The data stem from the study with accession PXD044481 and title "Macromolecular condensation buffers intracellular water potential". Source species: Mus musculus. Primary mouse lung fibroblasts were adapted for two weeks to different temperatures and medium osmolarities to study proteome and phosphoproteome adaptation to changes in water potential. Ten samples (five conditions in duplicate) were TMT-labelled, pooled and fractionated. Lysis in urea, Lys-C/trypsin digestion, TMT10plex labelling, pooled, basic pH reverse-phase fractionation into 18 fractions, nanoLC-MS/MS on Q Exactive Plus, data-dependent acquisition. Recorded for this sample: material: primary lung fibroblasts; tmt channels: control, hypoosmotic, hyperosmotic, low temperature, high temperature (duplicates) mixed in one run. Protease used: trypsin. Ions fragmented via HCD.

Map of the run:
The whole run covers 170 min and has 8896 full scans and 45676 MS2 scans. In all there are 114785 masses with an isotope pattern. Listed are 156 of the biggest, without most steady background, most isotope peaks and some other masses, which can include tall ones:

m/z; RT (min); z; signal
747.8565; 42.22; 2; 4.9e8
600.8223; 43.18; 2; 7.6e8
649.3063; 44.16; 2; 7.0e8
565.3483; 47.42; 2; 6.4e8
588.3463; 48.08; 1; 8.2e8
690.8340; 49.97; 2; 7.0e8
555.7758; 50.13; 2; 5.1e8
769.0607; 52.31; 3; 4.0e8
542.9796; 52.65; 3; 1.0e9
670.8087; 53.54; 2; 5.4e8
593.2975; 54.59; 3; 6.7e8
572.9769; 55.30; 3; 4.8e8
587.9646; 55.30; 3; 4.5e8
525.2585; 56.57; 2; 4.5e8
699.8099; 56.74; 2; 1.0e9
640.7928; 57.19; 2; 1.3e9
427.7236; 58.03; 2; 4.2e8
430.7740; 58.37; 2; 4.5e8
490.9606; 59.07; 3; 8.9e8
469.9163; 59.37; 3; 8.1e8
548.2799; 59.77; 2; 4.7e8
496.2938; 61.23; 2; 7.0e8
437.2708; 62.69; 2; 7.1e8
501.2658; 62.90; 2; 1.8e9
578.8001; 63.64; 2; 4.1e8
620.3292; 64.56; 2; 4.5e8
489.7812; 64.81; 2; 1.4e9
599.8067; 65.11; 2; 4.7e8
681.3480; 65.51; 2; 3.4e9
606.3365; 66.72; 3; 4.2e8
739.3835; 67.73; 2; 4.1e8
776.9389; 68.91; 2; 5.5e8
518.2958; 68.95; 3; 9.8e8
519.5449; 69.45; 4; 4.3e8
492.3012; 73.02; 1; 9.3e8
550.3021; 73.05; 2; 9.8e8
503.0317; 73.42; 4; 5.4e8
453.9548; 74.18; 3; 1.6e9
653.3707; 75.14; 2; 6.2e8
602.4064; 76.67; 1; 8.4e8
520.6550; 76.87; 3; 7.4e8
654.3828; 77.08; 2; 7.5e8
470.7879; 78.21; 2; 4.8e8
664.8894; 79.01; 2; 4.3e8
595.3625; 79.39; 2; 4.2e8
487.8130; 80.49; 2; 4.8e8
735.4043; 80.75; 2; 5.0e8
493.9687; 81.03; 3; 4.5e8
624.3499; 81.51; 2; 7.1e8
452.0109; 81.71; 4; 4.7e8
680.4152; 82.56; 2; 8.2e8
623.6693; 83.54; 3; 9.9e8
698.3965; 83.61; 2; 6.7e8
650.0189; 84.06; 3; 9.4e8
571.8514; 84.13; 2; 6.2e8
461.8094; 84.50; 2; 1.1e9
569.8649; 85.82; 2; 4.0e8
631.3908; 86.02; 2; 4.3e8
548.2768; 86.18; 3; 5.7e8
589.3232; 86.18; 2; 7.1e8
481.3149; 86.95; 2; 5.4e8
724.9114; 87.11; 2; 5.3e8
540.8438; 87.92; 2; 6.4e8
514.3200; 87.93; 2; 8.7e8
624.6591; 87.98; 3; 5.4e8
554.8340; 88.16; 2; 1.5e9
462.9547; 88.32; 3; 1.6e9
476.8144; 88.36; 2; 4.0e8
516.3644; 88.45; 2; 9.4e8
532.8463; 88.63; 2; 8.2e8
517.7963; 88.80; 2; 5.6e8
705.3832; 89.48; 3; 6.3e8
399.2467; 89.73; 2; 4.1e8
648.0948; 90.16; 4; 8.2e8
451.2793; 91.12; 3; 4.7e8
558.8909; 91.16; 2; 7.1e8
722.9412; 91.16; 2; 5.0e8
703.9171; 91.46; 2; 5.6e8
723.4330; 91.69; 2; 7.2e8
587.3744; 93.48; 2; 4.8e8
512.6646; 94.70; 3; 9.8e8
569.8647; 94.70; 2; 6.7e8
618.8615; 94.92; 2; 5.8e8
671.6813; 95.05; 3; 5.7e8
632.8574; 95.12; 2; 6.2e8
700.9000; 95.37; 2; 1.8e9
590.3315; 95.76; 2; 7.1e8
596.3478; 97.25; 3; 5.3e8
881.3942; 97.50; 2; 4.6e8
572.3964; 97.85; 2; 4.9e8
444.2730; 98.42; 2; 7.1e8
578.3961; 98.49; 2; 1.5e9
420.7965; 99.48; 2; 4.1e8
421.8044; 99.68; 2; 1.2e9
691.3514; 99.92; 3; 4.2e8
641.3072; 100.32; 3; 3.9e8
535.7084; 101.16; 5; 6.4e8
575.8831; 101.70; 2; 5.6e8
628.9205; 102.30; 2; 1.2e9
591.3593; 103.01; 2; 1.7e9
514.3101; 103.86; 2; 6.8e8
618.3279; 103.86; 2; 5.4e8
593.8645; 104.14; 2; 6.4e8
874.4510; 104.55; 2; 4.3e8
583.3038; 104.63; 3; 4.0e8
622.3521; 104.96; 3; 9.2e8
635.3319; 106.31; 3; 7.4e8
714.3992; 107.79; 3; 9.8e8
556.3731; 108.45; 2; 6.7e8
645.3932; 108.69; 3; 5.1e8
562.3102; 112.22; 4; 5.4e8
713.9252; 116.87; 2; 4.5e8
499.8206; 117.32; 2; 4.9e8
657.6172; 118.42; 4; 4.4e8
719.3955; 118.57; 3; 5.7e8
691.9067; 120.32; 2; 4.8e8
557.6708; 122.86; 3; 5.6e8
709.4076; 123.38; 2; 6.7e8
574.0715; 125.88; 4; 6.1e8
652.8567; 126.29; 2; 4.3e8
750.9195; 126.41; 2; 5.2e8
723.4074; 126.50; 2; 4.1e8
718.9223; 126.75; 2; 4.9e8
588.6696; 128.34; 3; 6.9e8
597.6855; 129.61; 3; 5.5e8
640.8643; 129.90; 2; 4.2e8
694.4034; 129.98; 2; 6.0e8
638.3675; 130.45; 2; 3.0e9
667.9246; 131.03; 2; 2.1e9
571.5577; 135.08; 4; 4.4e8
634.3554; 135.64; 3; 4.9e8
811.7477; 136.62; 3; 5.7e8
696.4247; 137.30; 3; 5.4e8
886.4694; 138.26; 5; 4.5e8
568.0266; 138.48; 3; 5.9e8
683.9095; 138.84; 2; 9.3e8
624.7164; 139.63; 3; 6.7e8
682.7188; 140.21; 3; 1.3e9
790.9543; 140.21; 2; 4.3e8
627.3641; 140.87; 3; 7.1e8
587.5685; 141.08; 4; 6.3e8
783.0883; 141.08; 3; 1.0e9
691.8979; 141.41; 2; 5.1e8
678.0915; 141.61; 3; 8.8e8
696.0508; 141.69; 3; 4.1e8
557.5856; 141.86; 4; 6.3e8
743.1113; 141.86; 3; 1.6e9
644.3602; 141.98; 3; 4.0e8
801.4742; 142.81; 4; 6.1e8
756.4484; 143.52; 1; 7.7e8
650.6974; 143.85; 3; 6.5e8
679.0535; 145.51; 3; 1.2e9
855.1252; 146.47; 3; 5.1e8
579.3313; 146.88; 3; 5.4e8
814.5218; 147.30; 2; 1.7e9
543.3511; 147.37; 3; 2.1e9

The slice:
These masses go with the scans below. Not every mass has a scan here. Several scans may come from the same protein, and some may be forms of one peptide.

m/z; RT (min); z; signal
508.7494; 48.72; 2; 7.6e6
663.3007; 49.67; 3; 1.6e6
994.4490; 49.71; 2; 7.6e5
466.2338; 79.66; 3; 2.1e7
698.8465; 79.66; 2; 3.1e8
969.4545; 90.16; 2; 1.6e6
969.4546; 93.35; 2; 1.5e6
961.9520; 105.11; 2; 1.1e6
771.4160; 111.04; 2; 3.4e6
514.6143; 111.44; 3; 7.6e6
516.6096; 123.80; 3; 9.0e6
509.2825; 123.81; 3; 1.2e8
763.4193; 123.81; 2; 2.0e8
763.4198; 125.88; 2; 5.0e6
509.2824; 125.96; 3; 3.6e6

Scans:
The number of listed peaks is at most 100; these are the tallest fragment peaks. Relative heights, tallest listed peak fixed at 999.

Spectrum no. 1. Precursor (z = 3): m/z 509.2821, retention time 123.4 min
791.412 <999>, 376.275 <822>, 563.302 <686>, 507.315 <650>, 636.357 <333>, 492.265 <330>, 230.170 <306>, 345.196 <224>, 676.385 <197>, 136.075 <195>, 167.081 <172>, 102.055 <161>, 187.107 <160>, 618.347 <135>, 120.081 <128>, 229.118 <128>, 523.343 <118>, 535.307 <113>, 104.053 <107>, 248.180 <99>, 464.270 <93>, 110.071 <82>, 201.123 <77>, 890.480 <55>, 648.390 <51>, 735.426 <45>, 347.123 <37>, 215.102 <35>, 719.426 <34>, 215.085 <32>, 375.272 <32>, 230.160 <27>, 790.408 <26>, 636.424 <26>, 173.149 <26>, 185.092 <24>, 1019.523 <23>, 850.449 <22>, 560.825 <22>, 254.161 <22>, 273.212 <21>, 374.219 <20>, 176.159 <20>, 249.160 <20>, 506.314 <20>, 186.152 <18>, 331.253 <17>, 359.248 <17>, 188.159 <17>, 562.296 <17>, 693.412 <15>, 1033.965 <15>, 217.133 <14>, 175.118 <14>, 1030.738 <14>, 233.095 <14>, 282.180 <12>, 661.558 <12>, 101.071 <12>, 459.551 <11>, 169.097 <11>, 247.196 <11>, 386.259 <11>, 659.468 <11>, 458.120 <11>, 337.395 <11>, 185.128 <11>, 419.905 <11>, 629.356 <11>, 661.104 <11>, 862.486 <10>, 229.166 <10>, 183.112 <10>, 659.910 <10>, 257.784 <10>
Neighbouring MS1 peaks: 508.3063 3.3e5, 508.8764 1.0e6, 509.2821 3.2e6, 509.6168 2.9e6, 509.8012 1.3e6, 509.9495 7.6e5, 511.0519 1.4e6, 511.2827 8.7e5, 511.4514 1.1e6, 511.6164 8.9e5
Explained peaks:
- y1, 376.275
- y2, 507.315
- y2^2, 254.161
- y3, 636.357
- y4, 735.426
- y5, 850.449
- b1, 345.196
- b2, 492.265
- b3, 563.302
- b4, 676.385
- b5, 791.412
- b6, 890.480
- b7, 1019.523
- y1-NH3, 359.248
- y3-H2O, 618.347
- a2, 464.270
- a3, 535.307
- a4, 648.390
- a6, 862.486
- int. AL, 185.128
- int. DV-CO, 187.107
- int. LD-CO, 201.123
- int. DV, 215.102
- int. LD, 229.118
- E immonium, 102.055
- M immonium, 104.053
- F immonium, 120.081
- tag ion, 230.170
First choice: (tmt)-DFALDVEMK(tmt) (firm)

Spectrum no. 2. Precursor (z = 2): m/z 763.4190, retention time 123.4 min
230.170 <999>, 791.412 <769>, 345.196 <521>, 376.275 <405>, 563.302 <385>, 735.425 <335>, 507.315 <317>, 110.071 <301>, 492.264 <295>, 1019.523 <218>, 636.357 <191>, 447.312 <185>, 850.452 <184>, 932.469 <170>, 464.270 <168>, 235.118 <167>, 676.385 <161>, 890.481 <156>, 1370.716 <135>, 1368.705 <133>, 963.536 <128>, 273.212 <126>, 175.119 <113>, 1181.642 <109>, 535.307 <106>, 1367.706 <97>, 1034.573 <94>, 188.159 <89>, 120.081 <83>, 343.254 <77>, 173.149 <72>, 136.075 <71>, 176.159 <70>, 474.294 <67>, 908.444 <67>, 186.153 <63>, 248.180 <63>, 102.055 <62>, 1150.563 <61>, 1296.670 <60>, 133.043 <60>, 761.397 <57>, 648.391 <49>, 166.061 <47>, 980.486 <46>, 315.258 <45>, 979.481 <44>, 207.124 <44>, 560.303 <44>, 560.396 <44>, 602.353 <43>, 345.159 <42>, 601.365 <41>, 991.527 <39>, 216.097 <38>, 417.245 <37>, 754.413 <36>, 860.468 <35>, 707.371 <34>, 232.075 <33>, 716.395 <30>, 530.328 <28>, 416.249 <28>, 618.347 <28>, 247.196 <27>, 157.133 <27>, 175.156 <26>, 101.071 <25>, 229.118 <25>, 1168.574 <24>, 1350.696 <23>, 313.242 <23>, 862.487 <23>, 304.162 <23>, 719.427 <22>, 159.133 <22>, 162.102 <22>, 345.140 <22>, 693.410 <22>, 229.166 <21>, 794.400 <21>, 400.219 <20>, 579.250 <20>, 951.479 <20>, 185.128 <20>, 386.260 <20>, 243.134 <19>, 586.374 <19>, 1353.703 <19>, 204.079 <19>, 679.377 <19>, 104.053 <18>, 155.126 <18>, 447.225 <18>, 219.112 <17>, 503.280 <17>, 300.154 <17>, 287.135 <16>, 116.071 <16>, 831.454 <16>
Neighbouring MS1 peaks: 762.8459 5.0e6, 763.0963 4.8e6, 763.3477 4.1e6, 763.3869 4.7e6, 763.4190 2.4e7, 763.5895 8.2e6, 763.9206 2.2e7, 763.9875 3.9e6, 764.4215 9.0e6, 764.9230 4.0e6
Same neutral mass as scan 1, at another charge and at about the same time. The peaks in common include that scan's b5, b6, b7, y1, y2, y3, y4 and y5.
Explained peaks:
- y1, 376.275
- y2, 507.315
- y3, 636.357
- y4, 735.425
- y5, 850.452
- y6, 963.536
- y7, 1034.573
- y8, 1181.642
- b1, 345.196
- b2, 492.264
- b3, 563.302
- b4, 676.385
- b5, 791.412
- b6, 890.481
- b7, 1019.523
- b8, 1150.563
- y3-H2O, 618.347
- a2, 464.270
- a3, 535.307
- a4, 648.391
- a6, 862.487
- a7, 991.527
- precursor-H2O^2, 754.413
- int. AL-CO, 157.133
- int. AL, 185.128
- int. FA, 219.112
- int. LD, 229.118
- int. ALD, 300.154
- int. FALD, 447.225
- E immonium, 102.055
- M immonium, 104.053
- F immonium, 120.081
- tag ion, 230.170
First choice: (tmt)-DFALDVEMK(tmt) (firm)

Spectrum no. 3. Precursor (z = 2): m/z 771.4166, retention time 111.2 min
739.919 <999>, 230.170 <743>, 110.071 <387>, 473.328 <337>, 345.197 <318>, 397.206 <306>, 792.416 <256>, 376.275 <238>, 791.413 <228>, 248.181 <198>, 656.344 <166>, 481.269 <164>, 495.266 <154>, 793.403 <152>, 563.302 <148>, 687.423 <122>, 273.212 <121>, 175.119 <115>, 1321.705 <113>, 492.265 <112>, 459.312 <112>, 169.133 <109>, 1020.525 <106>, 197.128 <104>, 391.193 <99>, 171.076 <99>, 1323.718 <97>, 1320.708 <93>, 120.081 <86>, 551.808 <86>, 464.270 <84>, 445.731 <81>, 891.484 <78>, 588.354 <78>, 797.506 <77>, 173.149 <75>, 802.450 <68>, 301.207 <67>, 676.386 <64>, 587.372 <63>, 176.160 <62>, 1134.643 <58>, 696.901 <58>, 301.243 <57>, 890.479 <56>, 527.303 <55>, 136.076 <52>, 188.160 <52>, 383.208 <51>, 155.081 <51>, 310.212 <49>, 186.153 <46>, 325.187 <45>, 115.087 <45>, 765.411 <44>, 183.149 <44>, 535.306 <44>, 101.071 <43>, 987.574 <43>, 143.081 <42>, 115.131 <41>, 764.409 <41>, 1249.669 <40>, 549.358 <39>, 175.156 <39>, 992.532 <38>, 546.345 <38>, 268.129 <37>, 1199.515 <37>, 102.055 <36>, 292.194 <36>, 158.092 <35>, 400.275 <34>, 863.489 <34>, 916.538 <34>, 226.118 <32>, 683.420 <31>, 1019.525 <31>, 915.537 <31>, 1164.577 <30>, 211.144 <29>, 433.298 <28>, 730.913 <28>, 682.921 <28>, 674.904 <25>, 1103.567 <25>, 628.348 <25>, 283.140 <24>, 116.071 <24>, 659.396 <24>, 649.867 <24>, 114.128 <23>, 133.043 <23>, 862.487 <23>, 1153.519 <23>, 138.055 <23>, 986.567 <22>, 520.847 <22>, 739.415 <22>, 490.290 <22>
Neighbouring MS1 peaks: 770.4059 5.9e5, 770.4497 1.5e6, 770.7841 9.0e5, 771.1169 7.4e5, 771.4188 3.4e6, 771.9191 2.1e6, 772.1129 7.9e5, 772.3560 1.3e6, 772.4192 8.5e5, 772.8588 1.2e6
Relative to scan 1, this peptide measures about 15.99 Da heavier. The peaks in common include scan 1's b1, b2, b3, b4, b5, b6, b7 and y1.
Explained peaks:
- y1, 376.275
- b1, 345.197
- b2, 492.265
- b3, 563.302
- b4, 676.386
- b5, 791.413
- b6, 890.479
- b7, 1019.525
- y2-CH4SO, 459.312
- y3-CH4SO, 588.354
- y4-CH4SO, 687.423
- y5-CH4SO, 802.450
- y6-CH4SO, 915.537
- y6-H2O^2, 481.269
- y7-CH4SO, 986.567
- a2, 464.270
- a3, 535.306
- a6, 862.487
- precursor-CH4SO^2, 739.415
- E immonium, 102.055
- F immonium, 120.081
- tag ion, 230.170
- y6-CH4SO iso1, 916.538
First choice: (tmt)-DFALDVEM(ox)K(tmt) (firm)

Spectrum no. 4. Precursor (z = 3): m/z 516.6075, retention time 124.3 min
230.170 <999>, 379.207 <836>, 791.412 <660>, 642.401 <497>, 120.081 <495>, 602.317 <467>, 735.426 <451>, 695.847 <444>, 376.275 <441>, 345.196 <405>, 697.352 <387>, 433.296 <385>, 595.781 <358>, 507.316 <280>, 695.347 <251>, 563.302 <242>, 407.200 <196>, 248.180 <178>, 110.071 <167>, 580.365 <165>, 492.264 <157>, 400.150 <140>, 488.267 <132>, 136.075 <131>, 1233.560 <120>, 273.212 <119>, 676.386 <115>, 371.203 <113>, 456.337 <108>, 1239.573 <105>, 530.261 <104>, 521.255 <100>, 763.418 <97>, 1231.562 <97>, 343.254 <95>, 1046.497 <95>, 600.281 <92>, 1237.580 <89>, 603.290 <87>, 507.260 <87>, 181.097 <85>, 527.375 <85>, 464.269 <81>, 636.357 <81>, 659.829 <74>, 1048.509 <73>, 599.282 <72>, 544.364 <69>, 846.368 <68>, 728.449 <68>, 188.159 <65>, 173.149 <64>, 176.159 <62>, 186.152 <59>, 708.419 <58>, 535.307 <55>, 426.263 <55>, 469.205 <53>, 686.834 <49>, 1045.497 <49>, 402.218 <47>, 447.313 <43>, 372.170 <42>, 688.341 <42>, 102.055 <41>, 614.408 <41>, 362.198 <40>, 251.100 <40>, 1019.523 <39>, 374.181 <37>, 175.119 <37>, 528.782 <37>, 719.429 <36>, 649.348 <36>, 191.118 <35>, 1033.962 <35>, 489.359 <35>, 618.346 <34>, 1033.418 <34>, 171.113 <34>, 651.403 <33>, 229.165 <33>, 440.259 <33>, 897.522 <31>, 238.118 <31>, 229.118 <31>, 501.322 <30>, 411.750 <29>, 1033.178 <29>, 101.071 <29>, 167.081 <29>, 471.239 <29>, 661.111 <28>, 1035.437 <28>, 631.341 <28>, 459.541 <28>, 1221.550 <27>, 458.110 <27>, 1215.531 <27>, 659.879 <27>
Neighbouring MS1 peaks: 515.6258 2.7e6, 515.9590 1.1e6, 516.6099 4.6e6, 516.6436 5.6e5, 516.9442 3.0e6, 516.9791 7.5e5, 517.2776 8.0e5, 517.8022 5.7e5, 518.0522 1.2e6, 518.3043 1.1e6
Compared with scan 1, this peptide measures about 21.98 Da heavier. Shared peaks include that scan's b1, b2, b3, b4, b5, y1 and y2.
Explained peaks:
- y1, 376.275
- y2, 507.316
- y4^2, 379.207
- y7^2, 528.782
- y8^2, 602.317
- b1, 345.196
- b2, 492.264
- b3, 563.302
- b4, 676.386
- b5, 791.412
- a2, 464.269
- a3, 535.307
- a5, 763.418
- F immonium, 120.081
- tag ion, 230.170
First choice: (tmt)-DFALDVEMK(tmt) plus a sodium ion in place of a proton (+21.982 Da), site not determined (good)

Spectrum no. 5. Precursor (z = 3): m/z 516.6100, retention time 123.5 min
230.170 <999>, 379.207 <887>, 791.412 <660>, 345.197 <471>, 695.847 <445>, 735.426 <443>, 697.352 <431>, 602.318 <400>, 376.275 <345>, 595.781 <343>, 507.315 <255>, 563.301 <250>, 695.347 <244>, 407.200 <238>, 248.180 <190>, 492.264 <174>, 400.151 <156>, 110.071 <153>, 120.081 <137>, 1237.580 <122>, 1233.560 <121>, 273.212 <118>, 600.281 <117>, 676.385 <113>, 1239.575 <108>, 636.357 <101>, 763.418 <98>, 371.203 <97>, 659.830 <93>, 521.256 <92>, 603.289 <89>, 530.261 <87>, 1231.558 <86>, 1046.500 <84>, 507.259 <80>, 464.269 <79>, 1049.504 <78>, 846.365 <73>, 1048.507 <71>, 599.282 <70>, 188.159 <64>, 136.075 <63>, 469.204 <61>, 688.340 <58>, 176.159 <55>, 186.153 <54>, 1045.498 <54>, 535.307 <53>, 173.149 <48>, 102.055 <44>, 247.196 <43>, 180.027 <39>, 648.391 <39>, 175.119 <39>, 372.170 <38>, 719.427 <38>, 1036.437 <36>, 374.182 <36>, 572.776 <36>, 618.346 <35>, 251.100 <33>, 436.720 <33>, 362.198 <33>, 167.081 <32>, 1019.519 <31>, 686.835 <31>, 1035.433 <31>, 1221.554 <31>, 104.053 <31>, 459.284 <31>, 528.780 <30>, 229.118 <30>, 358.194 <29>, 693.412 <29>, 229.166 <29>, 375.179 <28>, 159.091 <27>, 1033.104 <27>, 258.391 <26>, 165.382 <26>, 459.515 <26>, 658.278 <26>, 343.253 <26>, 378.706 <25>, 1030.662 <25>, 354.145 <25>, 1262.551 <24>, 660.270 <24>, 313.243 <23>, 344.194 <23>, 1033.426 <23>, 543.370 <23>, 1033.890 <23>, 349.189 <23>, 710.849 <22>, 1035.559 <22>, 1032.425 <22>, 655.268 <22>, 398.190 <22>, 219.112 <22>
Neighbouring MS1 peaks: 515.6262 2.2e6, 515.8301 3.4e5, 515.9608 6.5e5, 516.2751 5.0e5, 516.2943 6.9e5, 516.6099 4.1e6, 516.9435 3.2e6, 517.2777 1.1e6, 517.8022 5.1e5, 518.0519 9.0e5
Same precursor as scan 4. Recurring here: scan 4's b3, b4, b5, y1, y2, y4^2, y7^2 and y8^2.
Explained peaks:
- y1, 376.275
- y2, 507.315
- y4^2, 379.207
- y5^2, 436.720
- y7^2, 528.780
- y8^2, 602.318
- b1, 345.197
- b2, 492.264
- b3, 563.301
- b4, 676.385
- b5, 791.412
- a2, 464.269
- a3, 535.307
- a4, 648.391
- a5, 763.418
- M immonium, 104.053
- F immonium, 120.081
- tag ion, 230.170
First choice: (tmt)-DFALDVEMK(tmt) and a sodium ion in place of a proton (+21.982 Da), position not fixed by the fragments (good)

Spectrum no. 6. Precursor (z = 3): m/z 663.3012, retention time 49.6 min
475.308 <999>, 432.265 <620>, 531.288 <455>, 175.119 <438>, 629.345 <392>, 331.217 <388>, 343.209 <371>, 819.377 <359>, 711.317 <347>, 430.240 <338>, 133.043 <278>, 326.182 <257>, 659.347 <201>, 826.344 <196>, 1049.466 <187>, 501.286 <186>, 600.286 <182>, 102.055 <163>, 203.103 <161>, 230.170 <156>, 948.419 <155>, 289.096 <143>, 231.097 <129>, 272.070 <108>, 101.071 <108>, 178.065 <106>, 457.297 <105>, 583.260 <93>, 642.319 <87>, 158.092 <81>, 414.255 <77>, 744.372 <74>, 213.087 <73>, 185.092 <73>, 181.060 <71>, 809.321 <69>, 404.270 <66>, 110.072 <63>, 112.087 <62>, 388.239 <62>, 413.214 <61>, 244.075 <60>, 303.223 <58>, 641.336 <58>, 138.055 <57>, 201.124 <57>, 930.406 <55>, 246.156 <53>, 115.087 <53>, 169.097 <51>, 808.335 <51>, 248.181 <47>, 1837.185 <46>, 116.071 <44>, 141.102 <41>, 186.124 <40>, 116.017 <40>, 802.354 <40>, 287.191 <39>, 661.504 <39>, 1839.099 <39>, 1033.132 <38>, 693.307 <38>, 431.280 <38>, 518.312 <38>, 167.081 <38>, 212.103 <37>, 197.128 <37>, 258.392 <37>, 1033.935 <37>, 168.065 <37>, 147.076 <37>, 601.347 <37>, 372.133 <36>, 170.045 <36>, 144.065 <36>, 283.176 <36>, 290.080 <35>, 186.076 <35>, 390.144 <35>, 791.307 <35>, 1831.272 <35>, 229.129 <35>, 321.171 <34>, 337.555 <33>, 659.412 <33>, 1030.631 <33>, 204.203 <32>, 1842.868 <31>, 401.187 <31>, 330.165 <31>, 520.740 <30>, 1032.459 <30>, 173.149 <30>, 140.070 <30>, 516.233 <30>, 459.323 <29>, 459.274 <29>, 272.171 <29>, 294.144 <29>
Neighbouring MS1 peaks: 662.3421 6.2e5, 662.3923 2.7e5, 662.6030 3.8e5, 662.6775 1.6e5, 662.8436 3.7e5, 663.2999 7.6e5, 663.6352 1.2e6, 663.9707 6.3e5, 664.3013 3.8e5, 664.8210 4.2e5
Explained peaks:
- y1, 175.119
- y2, 246.156
- y3, 343.209
- y4, 430.240
- y5, 531.288
- y6, 659.347
- y7, 819.377
- y8, 948.419
- y9, 1049.466
- b1, 331.217
- b2, 432.265
- b3, 583.260
- b4, 711.317
- b5, 826.344
- y1-NH3, 158.092
- y2-NH3, 229.129
- y3-NH3, 326.182
- y4-NH3, 413.214
- y6-H2O, 641.336
- y6-NH3, 642.319
- y6-H2O^2, 321.171
- y7-NH3, 802.354
- y7-H2O^2, 401.187
- y8-H2O, 930.406
- y9-H2O^2, 516.233
- b2-H2O, 414.255
- b4-H2O, 693.307
- b5-H2O, 808.335
- b5-NH3, 809.321
- a1, 303.223
- a2, 404.270
- int. PA-CO, 141.102
- int. SP-H2O, 167.081
- int. PA, 169.097
- int. SP, 185.092
- int. TE-CO, 203.103
- int. TE-H2O, 213.087
- int. TE, 231.097
- int. EC(cam)-H2O, 272.070
- int. C(cam)Q, 289.096
- int. EC(cam), 290.080
- int. DIT, 330.165
- int. C(cam)QT-H2O, 372.133
- int. C(cam)QT, 390.144
- Q immonium, 101.071
- E immonium, 102.055
- R-NH3 immonium, 112.087
- C(cam) immonium, 133.043
- tag ion, 230.170
First choice: (tmt)-TTC(triox)QDITEC(cam)QTSPAR (good)

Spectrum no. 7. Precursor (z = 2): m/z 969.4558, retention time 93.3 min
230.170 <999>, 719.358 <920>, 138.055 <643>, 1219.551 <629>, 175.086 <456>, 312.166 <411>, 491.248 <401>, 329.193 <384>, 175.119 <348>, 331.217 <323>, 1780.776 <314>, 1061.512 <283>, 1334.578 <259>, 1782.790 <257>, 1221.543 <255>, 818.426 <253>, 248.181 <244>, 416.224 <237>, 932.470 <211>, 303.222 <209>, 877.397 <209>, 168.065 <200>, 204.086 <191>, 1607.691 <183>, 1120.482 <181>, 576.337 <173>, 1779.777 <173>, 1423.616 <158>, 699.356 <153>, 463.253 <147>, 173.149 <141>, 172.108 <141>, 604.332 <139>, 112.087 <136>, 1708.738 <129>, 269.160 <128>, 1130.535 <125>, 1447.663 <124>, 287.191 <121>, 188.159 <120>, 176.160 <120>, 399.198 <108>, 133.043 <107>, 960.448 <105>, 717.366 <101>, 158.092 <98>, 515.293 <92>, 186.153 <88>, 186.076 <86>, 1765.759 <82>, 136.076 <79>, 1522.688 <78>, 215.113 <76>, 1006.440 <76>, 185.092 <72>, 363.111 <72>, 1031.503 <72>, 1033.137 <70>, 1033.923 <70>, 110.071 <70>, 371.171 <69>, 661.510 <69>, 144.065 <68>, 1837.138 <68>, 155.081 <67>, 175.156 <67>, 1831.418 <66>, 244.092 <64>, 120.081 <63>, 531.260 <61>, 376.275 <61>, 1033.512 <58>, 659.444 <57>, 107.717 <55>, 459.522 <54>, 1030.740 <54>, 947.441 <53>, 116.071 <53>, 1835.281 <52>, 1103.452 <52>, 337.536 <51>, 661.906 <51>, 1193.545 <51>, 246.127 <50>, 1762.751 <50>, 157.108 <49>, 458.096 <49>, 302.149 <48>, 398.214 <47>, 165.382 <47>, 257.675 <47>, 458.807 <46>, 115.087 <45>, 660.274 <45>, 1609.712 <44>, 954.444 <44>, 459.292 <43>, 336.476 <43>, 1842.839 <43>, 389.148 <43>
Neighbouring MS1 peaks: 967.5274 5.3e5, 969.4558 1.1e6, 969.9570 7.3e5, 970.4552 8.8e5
Explained peaks:
- y1, 175.119
- y3, 329.193
- y4, 416.224
- y5, 515.293
- y6, 717.366
- y7, 877.397
- y8, 1006.440
- y9, 1120.482
- y10, 1219.551
- y11, 1334.578
- y12, 1447.663
- y13, 1607.691
- b1, 331.217
- b2, 491.248
- b3, 604.332
- b4, 719.358
- b5, 818.426
- b6, 932.470
- b7, 1061.512
- b8, 1221.543
- b9, 1423.616
- b10, 1522.688
- b11, 1609.712
- y1-H2O, 157.108
- y1-NH3, 158.092
- y2-NH3, 215.113
- y3-NH3, 312.166
- y4-H2O, 398.214
- y4-NH3, 399.198
- y6-H2O, 699.356
- y9-NH3, 1103.452
- a1, 303.222
- a2, 463.253
- a3, 576.337
- a7, 1033.512
- a8, 1193.545
- precursor-H2O^2, 960.448
- int. PG, 155.081
- int. SP, 185.092
- int. NE, 244.092
- int. W(ox)V, 302.149
- int. C(cam)W(ox), 363.111
- int. C(cam)ID, 389.148
- R-NH3 immonium, 112.087
- C(cam) immonium, 133.043
- tag ion, 230.170
First choice: (tmt)-TC(cam)IDVNEC(cam)W(ox)VSPGR (good)

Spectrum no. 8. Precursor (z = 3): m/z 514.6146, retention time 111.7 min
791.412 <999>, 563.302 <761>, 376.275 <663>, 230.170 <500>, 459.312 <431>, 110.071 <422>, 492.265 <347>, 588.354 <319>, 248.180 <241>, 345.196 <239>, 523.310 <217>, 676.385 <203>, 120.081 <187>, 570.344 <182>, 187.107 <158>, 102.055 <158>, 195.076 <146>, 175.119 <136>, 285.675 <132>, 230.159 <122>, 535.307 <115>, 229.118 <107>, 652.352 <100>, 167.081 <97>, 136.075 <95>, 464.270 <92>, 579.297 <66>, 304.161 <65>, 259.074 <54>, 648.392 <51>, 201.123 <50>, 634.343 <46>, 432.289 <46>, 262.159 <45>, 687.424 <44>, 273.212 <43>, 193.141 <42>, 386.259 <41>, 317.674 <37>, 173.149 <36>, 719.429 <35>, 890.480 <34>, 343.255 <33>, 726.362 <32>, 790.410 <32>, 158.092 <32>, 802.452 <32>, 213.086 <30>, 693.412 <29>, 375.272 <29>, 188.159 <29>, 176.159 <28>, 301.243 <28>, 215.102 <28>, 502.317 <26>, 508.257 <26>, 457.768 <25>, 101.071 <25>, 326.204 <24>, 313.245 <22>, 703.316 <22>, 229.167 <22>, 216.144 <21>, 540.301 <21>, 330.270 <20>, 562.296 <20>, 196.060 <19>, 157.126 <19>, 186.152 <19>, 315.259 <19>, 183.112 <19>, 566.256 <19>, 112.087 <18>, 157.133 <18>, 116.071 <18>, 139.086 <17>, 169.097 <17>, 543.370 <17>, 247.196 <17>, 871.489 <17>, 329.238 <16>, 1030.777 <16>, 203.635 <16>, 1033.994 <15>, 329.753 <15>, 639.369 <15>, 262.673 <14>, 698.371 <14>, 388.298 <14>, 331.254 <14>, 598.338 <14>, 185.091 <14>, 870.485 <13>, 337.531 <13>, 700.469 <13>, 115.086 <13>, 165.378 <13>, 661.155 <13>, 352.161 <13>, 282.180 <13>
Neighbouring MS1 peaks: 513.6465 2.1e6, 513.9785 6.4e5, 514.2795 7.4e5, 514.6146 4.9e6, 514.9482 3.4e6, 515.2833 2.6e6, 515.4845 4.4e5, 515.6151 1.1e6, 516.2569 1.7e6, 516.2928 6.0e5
The same neutral mass as scan 3, in a different charge state and at about the same time. Recurring here: scan 3's b1, b2, b3, b4, b5, b6 and y1.
Explained peaks:
- y1, 376.275
- y2, 523.310
- y2^2, 262.159
- y3, 652.352
- b1, 345.196
- b2, 492.265
- b3, 563.302
- b4, 676.385
- b5, 791.412
- b6, 890.480
- y2-CH4SO, 459.312
- y2-CH4SO^2, 230.159
- y3-CH4SO, 588.354
- y3-H2O, 634.343
- y3-H2O^2, 317.674
- y4-CH4SO, 687.424
- y5-CH4SO, 802.452
- a2, 464.270
- a3, 535.307
- a4, 648.392
- int. DV-CO, 187.107
- int. LD-CO, 201.123
- int. DV, 215.102
- int. LD, 229.118
- E immonium, 102.055
- F immonium, 120.081
- tag ion, 230.170
First choice: (tmt)-DFALDVEM(ox)K(tmt) (firm)

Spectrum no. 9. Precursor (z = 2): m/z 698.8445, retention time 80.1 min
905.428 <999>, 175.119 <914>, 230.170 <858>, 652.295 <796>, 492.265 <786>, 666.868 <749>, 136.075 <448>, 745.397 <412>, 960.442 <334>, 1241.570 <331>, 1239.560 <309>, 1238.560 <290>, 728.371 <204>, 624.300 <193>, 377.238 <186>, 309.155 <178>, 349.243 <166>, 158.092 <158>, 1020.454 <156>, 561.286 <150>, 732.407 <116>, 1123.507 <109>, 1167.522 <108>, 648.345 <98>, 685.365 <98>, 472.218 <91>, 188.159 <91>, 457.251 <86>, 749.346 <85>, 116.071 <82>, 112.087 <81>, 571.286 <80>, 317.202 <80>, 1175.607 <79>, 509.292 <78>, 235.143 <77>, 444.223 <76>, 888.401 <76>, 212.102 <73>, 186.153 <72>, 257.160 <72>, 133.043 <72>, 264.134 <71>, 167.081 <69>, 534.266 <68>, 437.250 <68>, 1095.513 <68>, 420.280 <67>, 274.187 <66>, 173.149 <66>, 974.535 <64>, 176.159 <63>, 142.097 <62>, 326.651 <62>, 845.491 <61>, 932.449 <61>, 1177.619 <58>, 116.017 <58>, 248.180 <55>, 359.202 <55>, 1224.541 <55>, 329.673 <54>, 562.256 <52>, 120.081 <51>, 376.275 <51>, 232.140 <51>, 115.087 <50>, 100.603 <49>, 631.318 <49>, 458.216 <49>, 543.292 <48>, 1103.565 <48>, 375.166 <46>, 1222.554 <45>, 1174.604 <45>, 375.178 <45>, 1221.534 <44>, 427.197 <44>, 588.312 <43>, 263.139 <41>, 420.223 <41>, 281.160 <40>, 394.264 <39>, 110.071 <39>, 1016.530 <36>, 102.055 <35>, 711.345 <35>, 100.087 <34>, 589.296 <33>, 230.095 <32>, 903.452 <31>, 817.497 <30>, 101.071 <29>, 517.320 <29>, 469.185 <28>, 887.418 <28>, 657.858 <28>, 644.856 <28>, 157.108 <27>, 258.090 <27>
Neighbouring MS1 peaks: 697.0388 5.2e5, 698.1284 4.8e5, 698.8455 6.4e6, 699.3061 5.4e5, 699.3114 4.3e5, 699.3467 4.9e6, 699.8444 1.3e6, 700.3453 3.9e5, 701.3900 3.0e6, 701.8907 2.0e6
Explained peaks:
- y1, 175.119
- y2, 274.187
- y3, 437.250
- y5, 648.345
- y6, 745.397
- y7, 905.428
- y8, 1020.454
- b1, 377.238
- b2, 492.265
- b3, 652.295
- b4, 749.346
- b6, 960.442
- b7, 1123.507
- y1-H2O, 157.108
- y1-NH3, 158.092
- y2-NH3, 257.160
- y3-NH3, 420.223
- y4-NH3, 534.266
- y5-NH3, 631.318
- y6-NH3, 728.371
- y7-NH3, 888.401
- a1, 349.243
- a3, 624.300
- a6, 932.449
- a7, 1095.513
- int. PN, 212.102
- int. C(cam)P-CO, 230.095
- int. YV-CO, 235.143
- int. C(cam)P, 258.090
- int. YV, 263.139
- int. PPN, 309.155
- int. PNY, 375.166
- int. C(cam)PPN, 469.185
- int. PPNY, 472.218
- int. PPNYV, 571.286
- R-NH3 immonium, 112.087
- F immonium, 120.081
- C(cam) immonium, 133.043
- Y immonium, 136.075
- tag ion, 230.170
First choice: (tmt)-FDC(cam)PPNYVR (firm)

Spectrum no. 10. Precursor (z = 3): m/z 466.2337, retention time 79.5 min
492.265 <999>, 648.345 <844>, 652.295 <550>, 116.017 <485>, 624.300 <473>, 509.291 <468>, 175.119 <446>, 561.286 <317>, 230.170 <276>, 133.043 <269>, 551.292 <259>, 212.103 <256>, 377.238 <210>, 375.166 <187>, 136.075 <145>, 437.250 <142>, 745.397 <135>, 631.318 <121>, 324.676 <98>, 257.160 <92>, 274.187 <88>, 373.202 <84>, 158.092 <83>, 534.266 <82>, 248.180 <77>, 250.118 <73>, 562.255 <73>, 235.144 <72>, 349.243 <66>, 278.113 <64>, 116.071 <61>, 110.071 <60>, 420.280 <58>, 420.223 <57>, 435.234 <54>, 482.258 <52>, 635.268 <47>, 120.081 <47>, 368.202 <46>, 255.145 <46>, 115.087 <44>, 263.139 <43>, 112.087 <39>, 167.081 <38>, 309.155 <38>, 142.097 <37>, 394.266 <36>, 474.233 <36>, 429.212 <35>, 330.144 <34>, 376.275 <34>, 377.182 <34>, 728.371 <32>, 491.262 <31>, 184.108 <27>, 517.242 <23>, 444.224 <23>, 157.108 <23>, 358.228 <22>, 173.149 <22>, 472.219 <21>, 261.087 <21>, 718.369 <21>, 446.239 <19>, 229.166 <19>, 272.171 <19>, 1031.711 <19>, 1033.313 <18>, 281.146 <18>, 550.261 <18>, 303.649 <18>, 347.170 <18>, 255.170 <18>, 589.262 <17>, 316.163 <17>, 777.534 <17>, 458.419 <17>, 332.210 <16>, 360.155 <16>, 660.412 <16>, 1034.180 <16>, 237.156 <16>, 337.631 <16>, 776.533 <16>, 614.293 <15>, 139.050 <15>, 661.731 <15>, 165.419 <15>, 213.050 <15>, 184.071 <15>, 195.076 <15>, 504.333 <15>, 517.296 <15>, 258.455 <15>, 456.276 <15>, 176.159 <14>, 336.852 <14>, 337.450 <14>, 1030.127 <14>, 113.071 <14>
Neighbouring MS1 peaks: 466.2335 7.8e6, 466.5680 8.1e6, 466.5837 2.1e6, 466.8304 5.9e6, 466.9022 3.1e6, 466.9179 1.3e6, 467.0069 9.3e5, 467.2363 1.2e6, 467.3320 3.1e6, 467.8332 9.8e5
Same neutral mass as scan 9, at another charge. Recurring here: that scan's b1, b2, b3, y1, y2, y3, y5 and y6.
Explained peaks:
- y1, 175.119
- y2, 274.187
- y3, 437.250
- y4, 551.292
- y5, 648.345
- y5^2, 324.676
- y6, 745.397
- y6^2, 373.202
- b1, 377.238
- b2, 492.265
- b3, 652.295
- y1-H2O, 157.108
- y1-NH3, 158.092
- y2-NH3, 257.160
- y3-NH3, 420.223
- y4-NH3, 534.266
- y5-NH3, 631.318
- y5-NH3^2, 316.163
- y6-NH3, 728.371
- a1, 349.243
- a3, 624.300
- int. PN-CO, 184.108
- int. PN, 212.103
- int. YV-CO, 235.144
- int. NY-CO, 250.118
- int. YV, 263.139
- int. NY, 278.113
- int. PPN, 309.155
- int. PNY, 375.166
- int. NYV, 377.182
- int. PPNY, 472.219
- int. PNYV, 474.233
- R-NH3 immonium, 112.087
- F immonium, 120.081
- C(cam) immonium, 133.043
- Y immonium, 136.075
- tag ion, 230.170
First choice: (tmt)-FDC(cam)PPNYVR (firm)

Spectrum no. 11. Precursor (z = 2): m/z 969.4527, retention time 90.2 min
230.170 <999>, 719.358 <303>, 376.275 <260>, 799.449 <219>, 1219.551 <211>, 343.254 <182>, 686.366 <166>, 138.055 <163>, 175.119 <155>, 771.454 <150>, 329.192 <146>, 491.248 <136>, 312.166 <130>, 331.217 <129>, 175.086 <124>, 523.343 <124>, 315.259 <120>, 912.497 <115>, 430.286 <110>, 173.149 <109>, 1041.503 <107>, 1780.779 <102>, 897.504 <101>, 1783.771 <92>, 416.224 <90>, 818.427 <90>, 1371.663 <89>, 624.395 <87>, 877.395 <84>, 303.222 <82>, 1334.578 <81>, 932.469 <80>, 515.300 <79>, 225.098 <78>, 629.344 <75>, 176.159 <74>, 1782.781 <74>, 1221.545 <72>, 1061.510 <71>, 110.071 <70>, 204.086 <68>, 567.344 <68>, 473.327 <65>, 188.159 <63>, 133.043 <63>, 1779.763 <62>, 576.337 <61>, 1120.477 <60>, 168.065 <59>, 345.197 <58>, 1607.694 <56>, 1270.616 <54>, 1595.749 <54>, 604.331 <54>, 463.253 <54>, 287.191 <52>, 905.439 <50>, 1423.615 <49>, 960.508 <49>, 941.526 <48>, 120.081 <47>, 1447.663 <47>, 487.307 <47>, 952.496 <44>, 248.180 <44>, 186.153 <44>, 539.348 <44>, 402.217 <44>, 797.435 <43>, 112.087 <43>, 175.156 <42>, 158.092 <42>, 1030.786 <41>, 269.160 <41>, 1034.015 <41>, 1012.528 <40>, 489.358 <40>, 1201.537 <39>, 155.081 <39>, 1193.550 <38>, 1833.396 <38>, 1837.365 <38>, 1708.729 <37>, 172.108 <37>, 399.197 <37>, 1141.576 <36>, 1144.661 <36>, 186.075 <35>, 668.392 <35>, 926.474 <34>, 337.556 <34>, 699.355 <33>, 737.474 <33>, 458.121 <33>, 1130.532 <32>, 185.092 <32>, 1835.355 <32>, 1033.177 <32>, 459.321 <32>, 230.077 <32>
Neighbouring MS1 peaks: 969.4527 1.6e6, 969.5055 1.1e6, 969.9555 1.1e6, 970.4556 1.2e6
The same precursor as scan 7, but 3 min earlier. The peaks in common include scan 7's y3, y4, y7, y9, y10, y11, y12 and y13.
Explained peaks:
- y1, 175.119
- y3, 329.192
- y4, 416.224
- y7, 877.395
- y9, 1120.477
- y10, 1219.551
- y11, 1334.578
- y12, 1447.663
- y13, 1607.694
- b1, 331.217
- b2, 491.248
- b3, 604.331
- b4, 719.358
- b5, 818.427
- b6, 932.469
- b7, 1061.510
- b8, 1221.545
- b9, 1423.615
- y1-NH3, 158.092
- y3-NH3, 312.166
- y4-NH3, 399.197
- y6-H2O, 699.355
- y10-H2O, 1201.537
- a1, 303.222
- a2, 463.253
- a3, 576.337
- a8, 1193.550
- R-NH3 immonium, 112.087
- C(cam) immonium, 133.043
- tag ion, 230.170
First choice: (tmt)-TC(cam)IDVNEC(cam)W(ox)VSPGR (good)

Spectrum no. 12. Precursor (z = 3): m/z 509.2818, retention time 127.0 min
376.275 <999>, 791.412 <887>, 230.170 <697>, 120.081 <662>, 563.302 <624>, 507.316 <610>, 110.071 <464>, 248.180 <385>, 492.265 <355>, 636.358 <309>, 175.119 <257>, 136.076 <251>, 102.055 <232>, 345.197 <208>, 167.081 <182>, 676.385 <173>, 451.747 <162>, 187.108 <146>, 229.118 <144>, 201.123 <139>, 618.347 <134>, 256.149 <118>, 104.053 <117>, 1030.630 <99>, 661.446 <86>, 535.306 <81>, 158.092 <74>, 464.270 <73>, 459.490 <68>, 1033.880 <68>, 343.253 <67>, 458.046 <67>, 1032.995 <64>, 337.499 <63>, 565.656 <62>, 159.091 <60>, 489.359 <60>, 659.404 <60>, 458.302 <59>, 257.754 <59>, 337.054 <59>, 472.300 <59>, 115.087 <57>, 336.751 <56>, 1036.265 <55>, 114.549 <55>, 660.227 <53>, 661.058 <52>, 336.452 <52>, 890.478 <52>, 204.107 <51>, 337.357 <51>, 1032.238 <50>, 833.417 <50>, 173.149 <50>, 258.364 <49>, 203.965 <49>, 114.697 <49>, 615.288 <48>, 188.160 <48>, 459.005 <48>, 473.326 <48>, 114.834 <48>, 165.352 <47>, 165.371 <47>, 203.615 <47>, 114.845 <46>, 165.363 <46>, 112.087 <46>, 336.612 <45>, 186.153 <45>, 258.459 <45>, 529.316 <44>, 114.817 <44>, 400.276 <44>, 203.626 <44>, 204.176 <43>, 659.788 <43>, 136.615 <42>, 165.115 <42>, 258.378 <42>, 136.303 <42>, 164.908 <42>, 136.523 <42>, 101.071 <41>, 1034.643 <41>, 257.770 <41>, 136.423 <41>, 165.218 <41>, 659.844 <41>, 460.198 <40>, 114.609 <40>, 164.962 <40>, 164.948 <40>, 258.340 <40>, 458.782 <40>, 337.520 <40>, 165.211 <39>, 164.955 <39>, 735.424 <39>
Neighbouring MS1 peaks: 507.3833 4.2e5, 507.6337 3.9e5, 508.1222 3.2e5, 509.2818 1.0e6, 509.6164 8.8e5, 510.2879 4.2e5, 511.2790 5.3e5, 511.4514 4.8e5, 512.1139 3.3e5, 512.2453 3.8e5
Same neutral mass as scan 2, at another charge, but 4 min later. The peaks in common include that scan's b3, b4, b5, b6, y1, y2, y3 and y4.
Explained peaks:
- y1, 376.275
- y2, 507.316
- y3, 636.358
- y4, 735.424
- b1, 345.197
- b2, 492.265
- b3, 563.302
- b4, 676.385
- b5, 791.412
- b6, 890.478
- y3-H2O, 618.347
- a2, 464.270
- a3, 535.306
- int. LD-CO, 201.123
- int. LD, 229.118
- E immonium, 102.055
- M immonium, 104.053
- F immonium, 120.081
- tag ion, 230.170
First choice: (tmt)-DFALDVEMK(tmt) (firm)

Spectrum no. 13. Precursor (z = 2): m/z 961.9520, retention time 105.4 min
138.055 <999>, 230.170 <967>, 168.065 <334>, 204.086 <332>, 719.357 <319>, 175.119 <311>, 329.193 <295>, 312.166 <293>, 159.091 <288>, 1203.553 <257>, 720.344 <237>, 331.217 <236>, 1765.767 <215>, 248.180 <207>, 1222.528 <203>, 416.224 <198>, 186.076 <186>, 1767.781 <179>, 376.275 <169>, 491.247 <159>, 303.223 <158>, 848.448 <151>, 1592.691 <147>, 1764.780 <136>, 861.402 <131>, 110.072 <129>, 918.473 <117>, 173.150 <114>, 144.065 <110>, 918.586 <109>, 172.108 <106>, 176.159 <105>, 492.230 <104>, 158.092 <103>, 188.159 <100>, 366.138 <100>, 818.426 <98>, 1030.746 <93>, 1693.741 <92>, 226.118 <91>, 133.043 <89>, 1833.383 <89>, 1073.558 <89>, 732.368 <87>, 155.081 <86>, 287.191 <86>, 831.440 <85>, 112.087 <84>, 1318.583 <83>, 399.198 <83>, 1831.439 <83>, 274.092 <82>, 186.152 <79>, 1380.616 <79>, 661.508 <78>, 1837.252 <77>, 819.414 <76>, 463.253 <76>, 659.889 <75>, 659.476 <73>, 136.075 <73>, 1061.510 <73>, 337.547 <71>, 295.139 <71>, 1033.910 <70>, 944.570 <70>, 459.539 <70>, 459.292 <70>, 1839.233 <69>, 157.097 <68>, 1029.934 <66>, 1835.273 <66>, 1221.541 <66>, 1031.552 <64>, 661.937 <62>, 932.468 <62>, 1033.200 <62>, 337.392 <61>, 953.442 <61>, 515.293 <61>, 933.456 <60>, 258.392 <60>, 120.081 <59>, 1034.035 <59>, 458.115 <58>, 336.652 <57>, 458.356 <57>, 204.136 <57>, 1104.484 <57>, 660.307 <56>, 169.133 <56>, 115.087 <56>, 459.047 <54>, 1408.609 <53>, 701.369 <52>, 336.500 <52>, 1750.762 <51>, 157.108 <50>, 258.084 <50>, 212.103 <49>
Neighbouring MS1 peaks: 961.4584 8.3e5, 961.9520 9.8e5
Explained peaks:
- y1, 175.119
- y3, 329.193
- y4, 416.224
- y5, 515.293
- y6, 701.369
- y7, 861.402
- y9, 1104.484
- y10, 1203.553
- y11, 1318.583
- b1, 331.217
- b2, 491.247
- b4, 719.357
- b5, 818.426
- b6, 932.468
- b7, 1061.510
- b8, 1221.541
- y1-H2O, 157.108
- y1-NH3, 158.092
- y3-NH3, 312.166
- y4-NH3, 399.198
- a1, 303.223
- a2, 463.253
- R-NH3 immonium, 112.087
- C(cam) immonium, 133.043
- W immonium, 159.091
- tag ion, 230.170
First choice: (tmt)-TC(cam)IDVNEC(cam)WVSPGR at M+1 (good)

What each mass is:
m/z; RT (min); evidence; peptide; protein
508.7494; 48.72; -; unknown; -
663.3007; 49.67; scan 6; (tmt)-TTC(triox)QDITEC(cam)QTSPAR; Fbln2
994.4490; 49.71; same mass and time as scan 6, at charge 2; (tmt)-TTC(triox)QDITEC(cam)QTSPAR; Fbln2
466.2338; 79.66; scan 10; (tmt)-FDC(cam)PPNYVR; Fbln2
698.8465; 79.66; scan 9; (tmt)-FDC(cam)PPNYVR; Fbln2
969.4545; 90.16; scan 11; (tmt)-TC(cam)IDVNEC(cam)W(ox)VSPGR; Fbln2
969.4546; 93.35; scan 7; (tmt)-TC(cam)IDVNEC(cam)W(ox)VSPGR; Fbln2
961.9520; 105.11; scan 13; (tmt)-TC(cam)IDVNEC(cam)WVSPGR at M+1; Fbln2
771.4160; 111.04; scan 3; (tmt)-DFALDVEM(ox)K(tmt); Fbln2
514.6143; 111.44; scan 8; (tmt)-DFALDVEM(ox)K(tmt); Fbln2
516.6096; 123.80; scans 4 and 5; (tmt)-DFALDVEMK(tmt) with a sodium ion in place of a proton (+21.982 Da) (unlocalised); Fbln2
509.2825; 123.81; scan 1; (tmt)-DFALDVEMK(tmt); Fbln2
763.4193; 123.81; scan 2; (tmt)-DFALDVEMK(tmt); Fbln2
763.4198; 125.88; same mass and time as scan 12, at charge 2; (tmt)-DFALDVEMK(tmt); Fbln2
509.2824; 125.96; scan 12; (tmt)-DFALDVEMK(tmt); Fbln2

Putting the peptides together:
- Scans 1, 2, 3, 4, 5, 6, 7, 8, 9, 10, 11, 12 and 13: 4 peptides of Fibulin-2 (Fbln2, P37889). These scans cover residues 935-948, 1091-1099, 1108-1122 and 1190-1198 of its 1221 residues.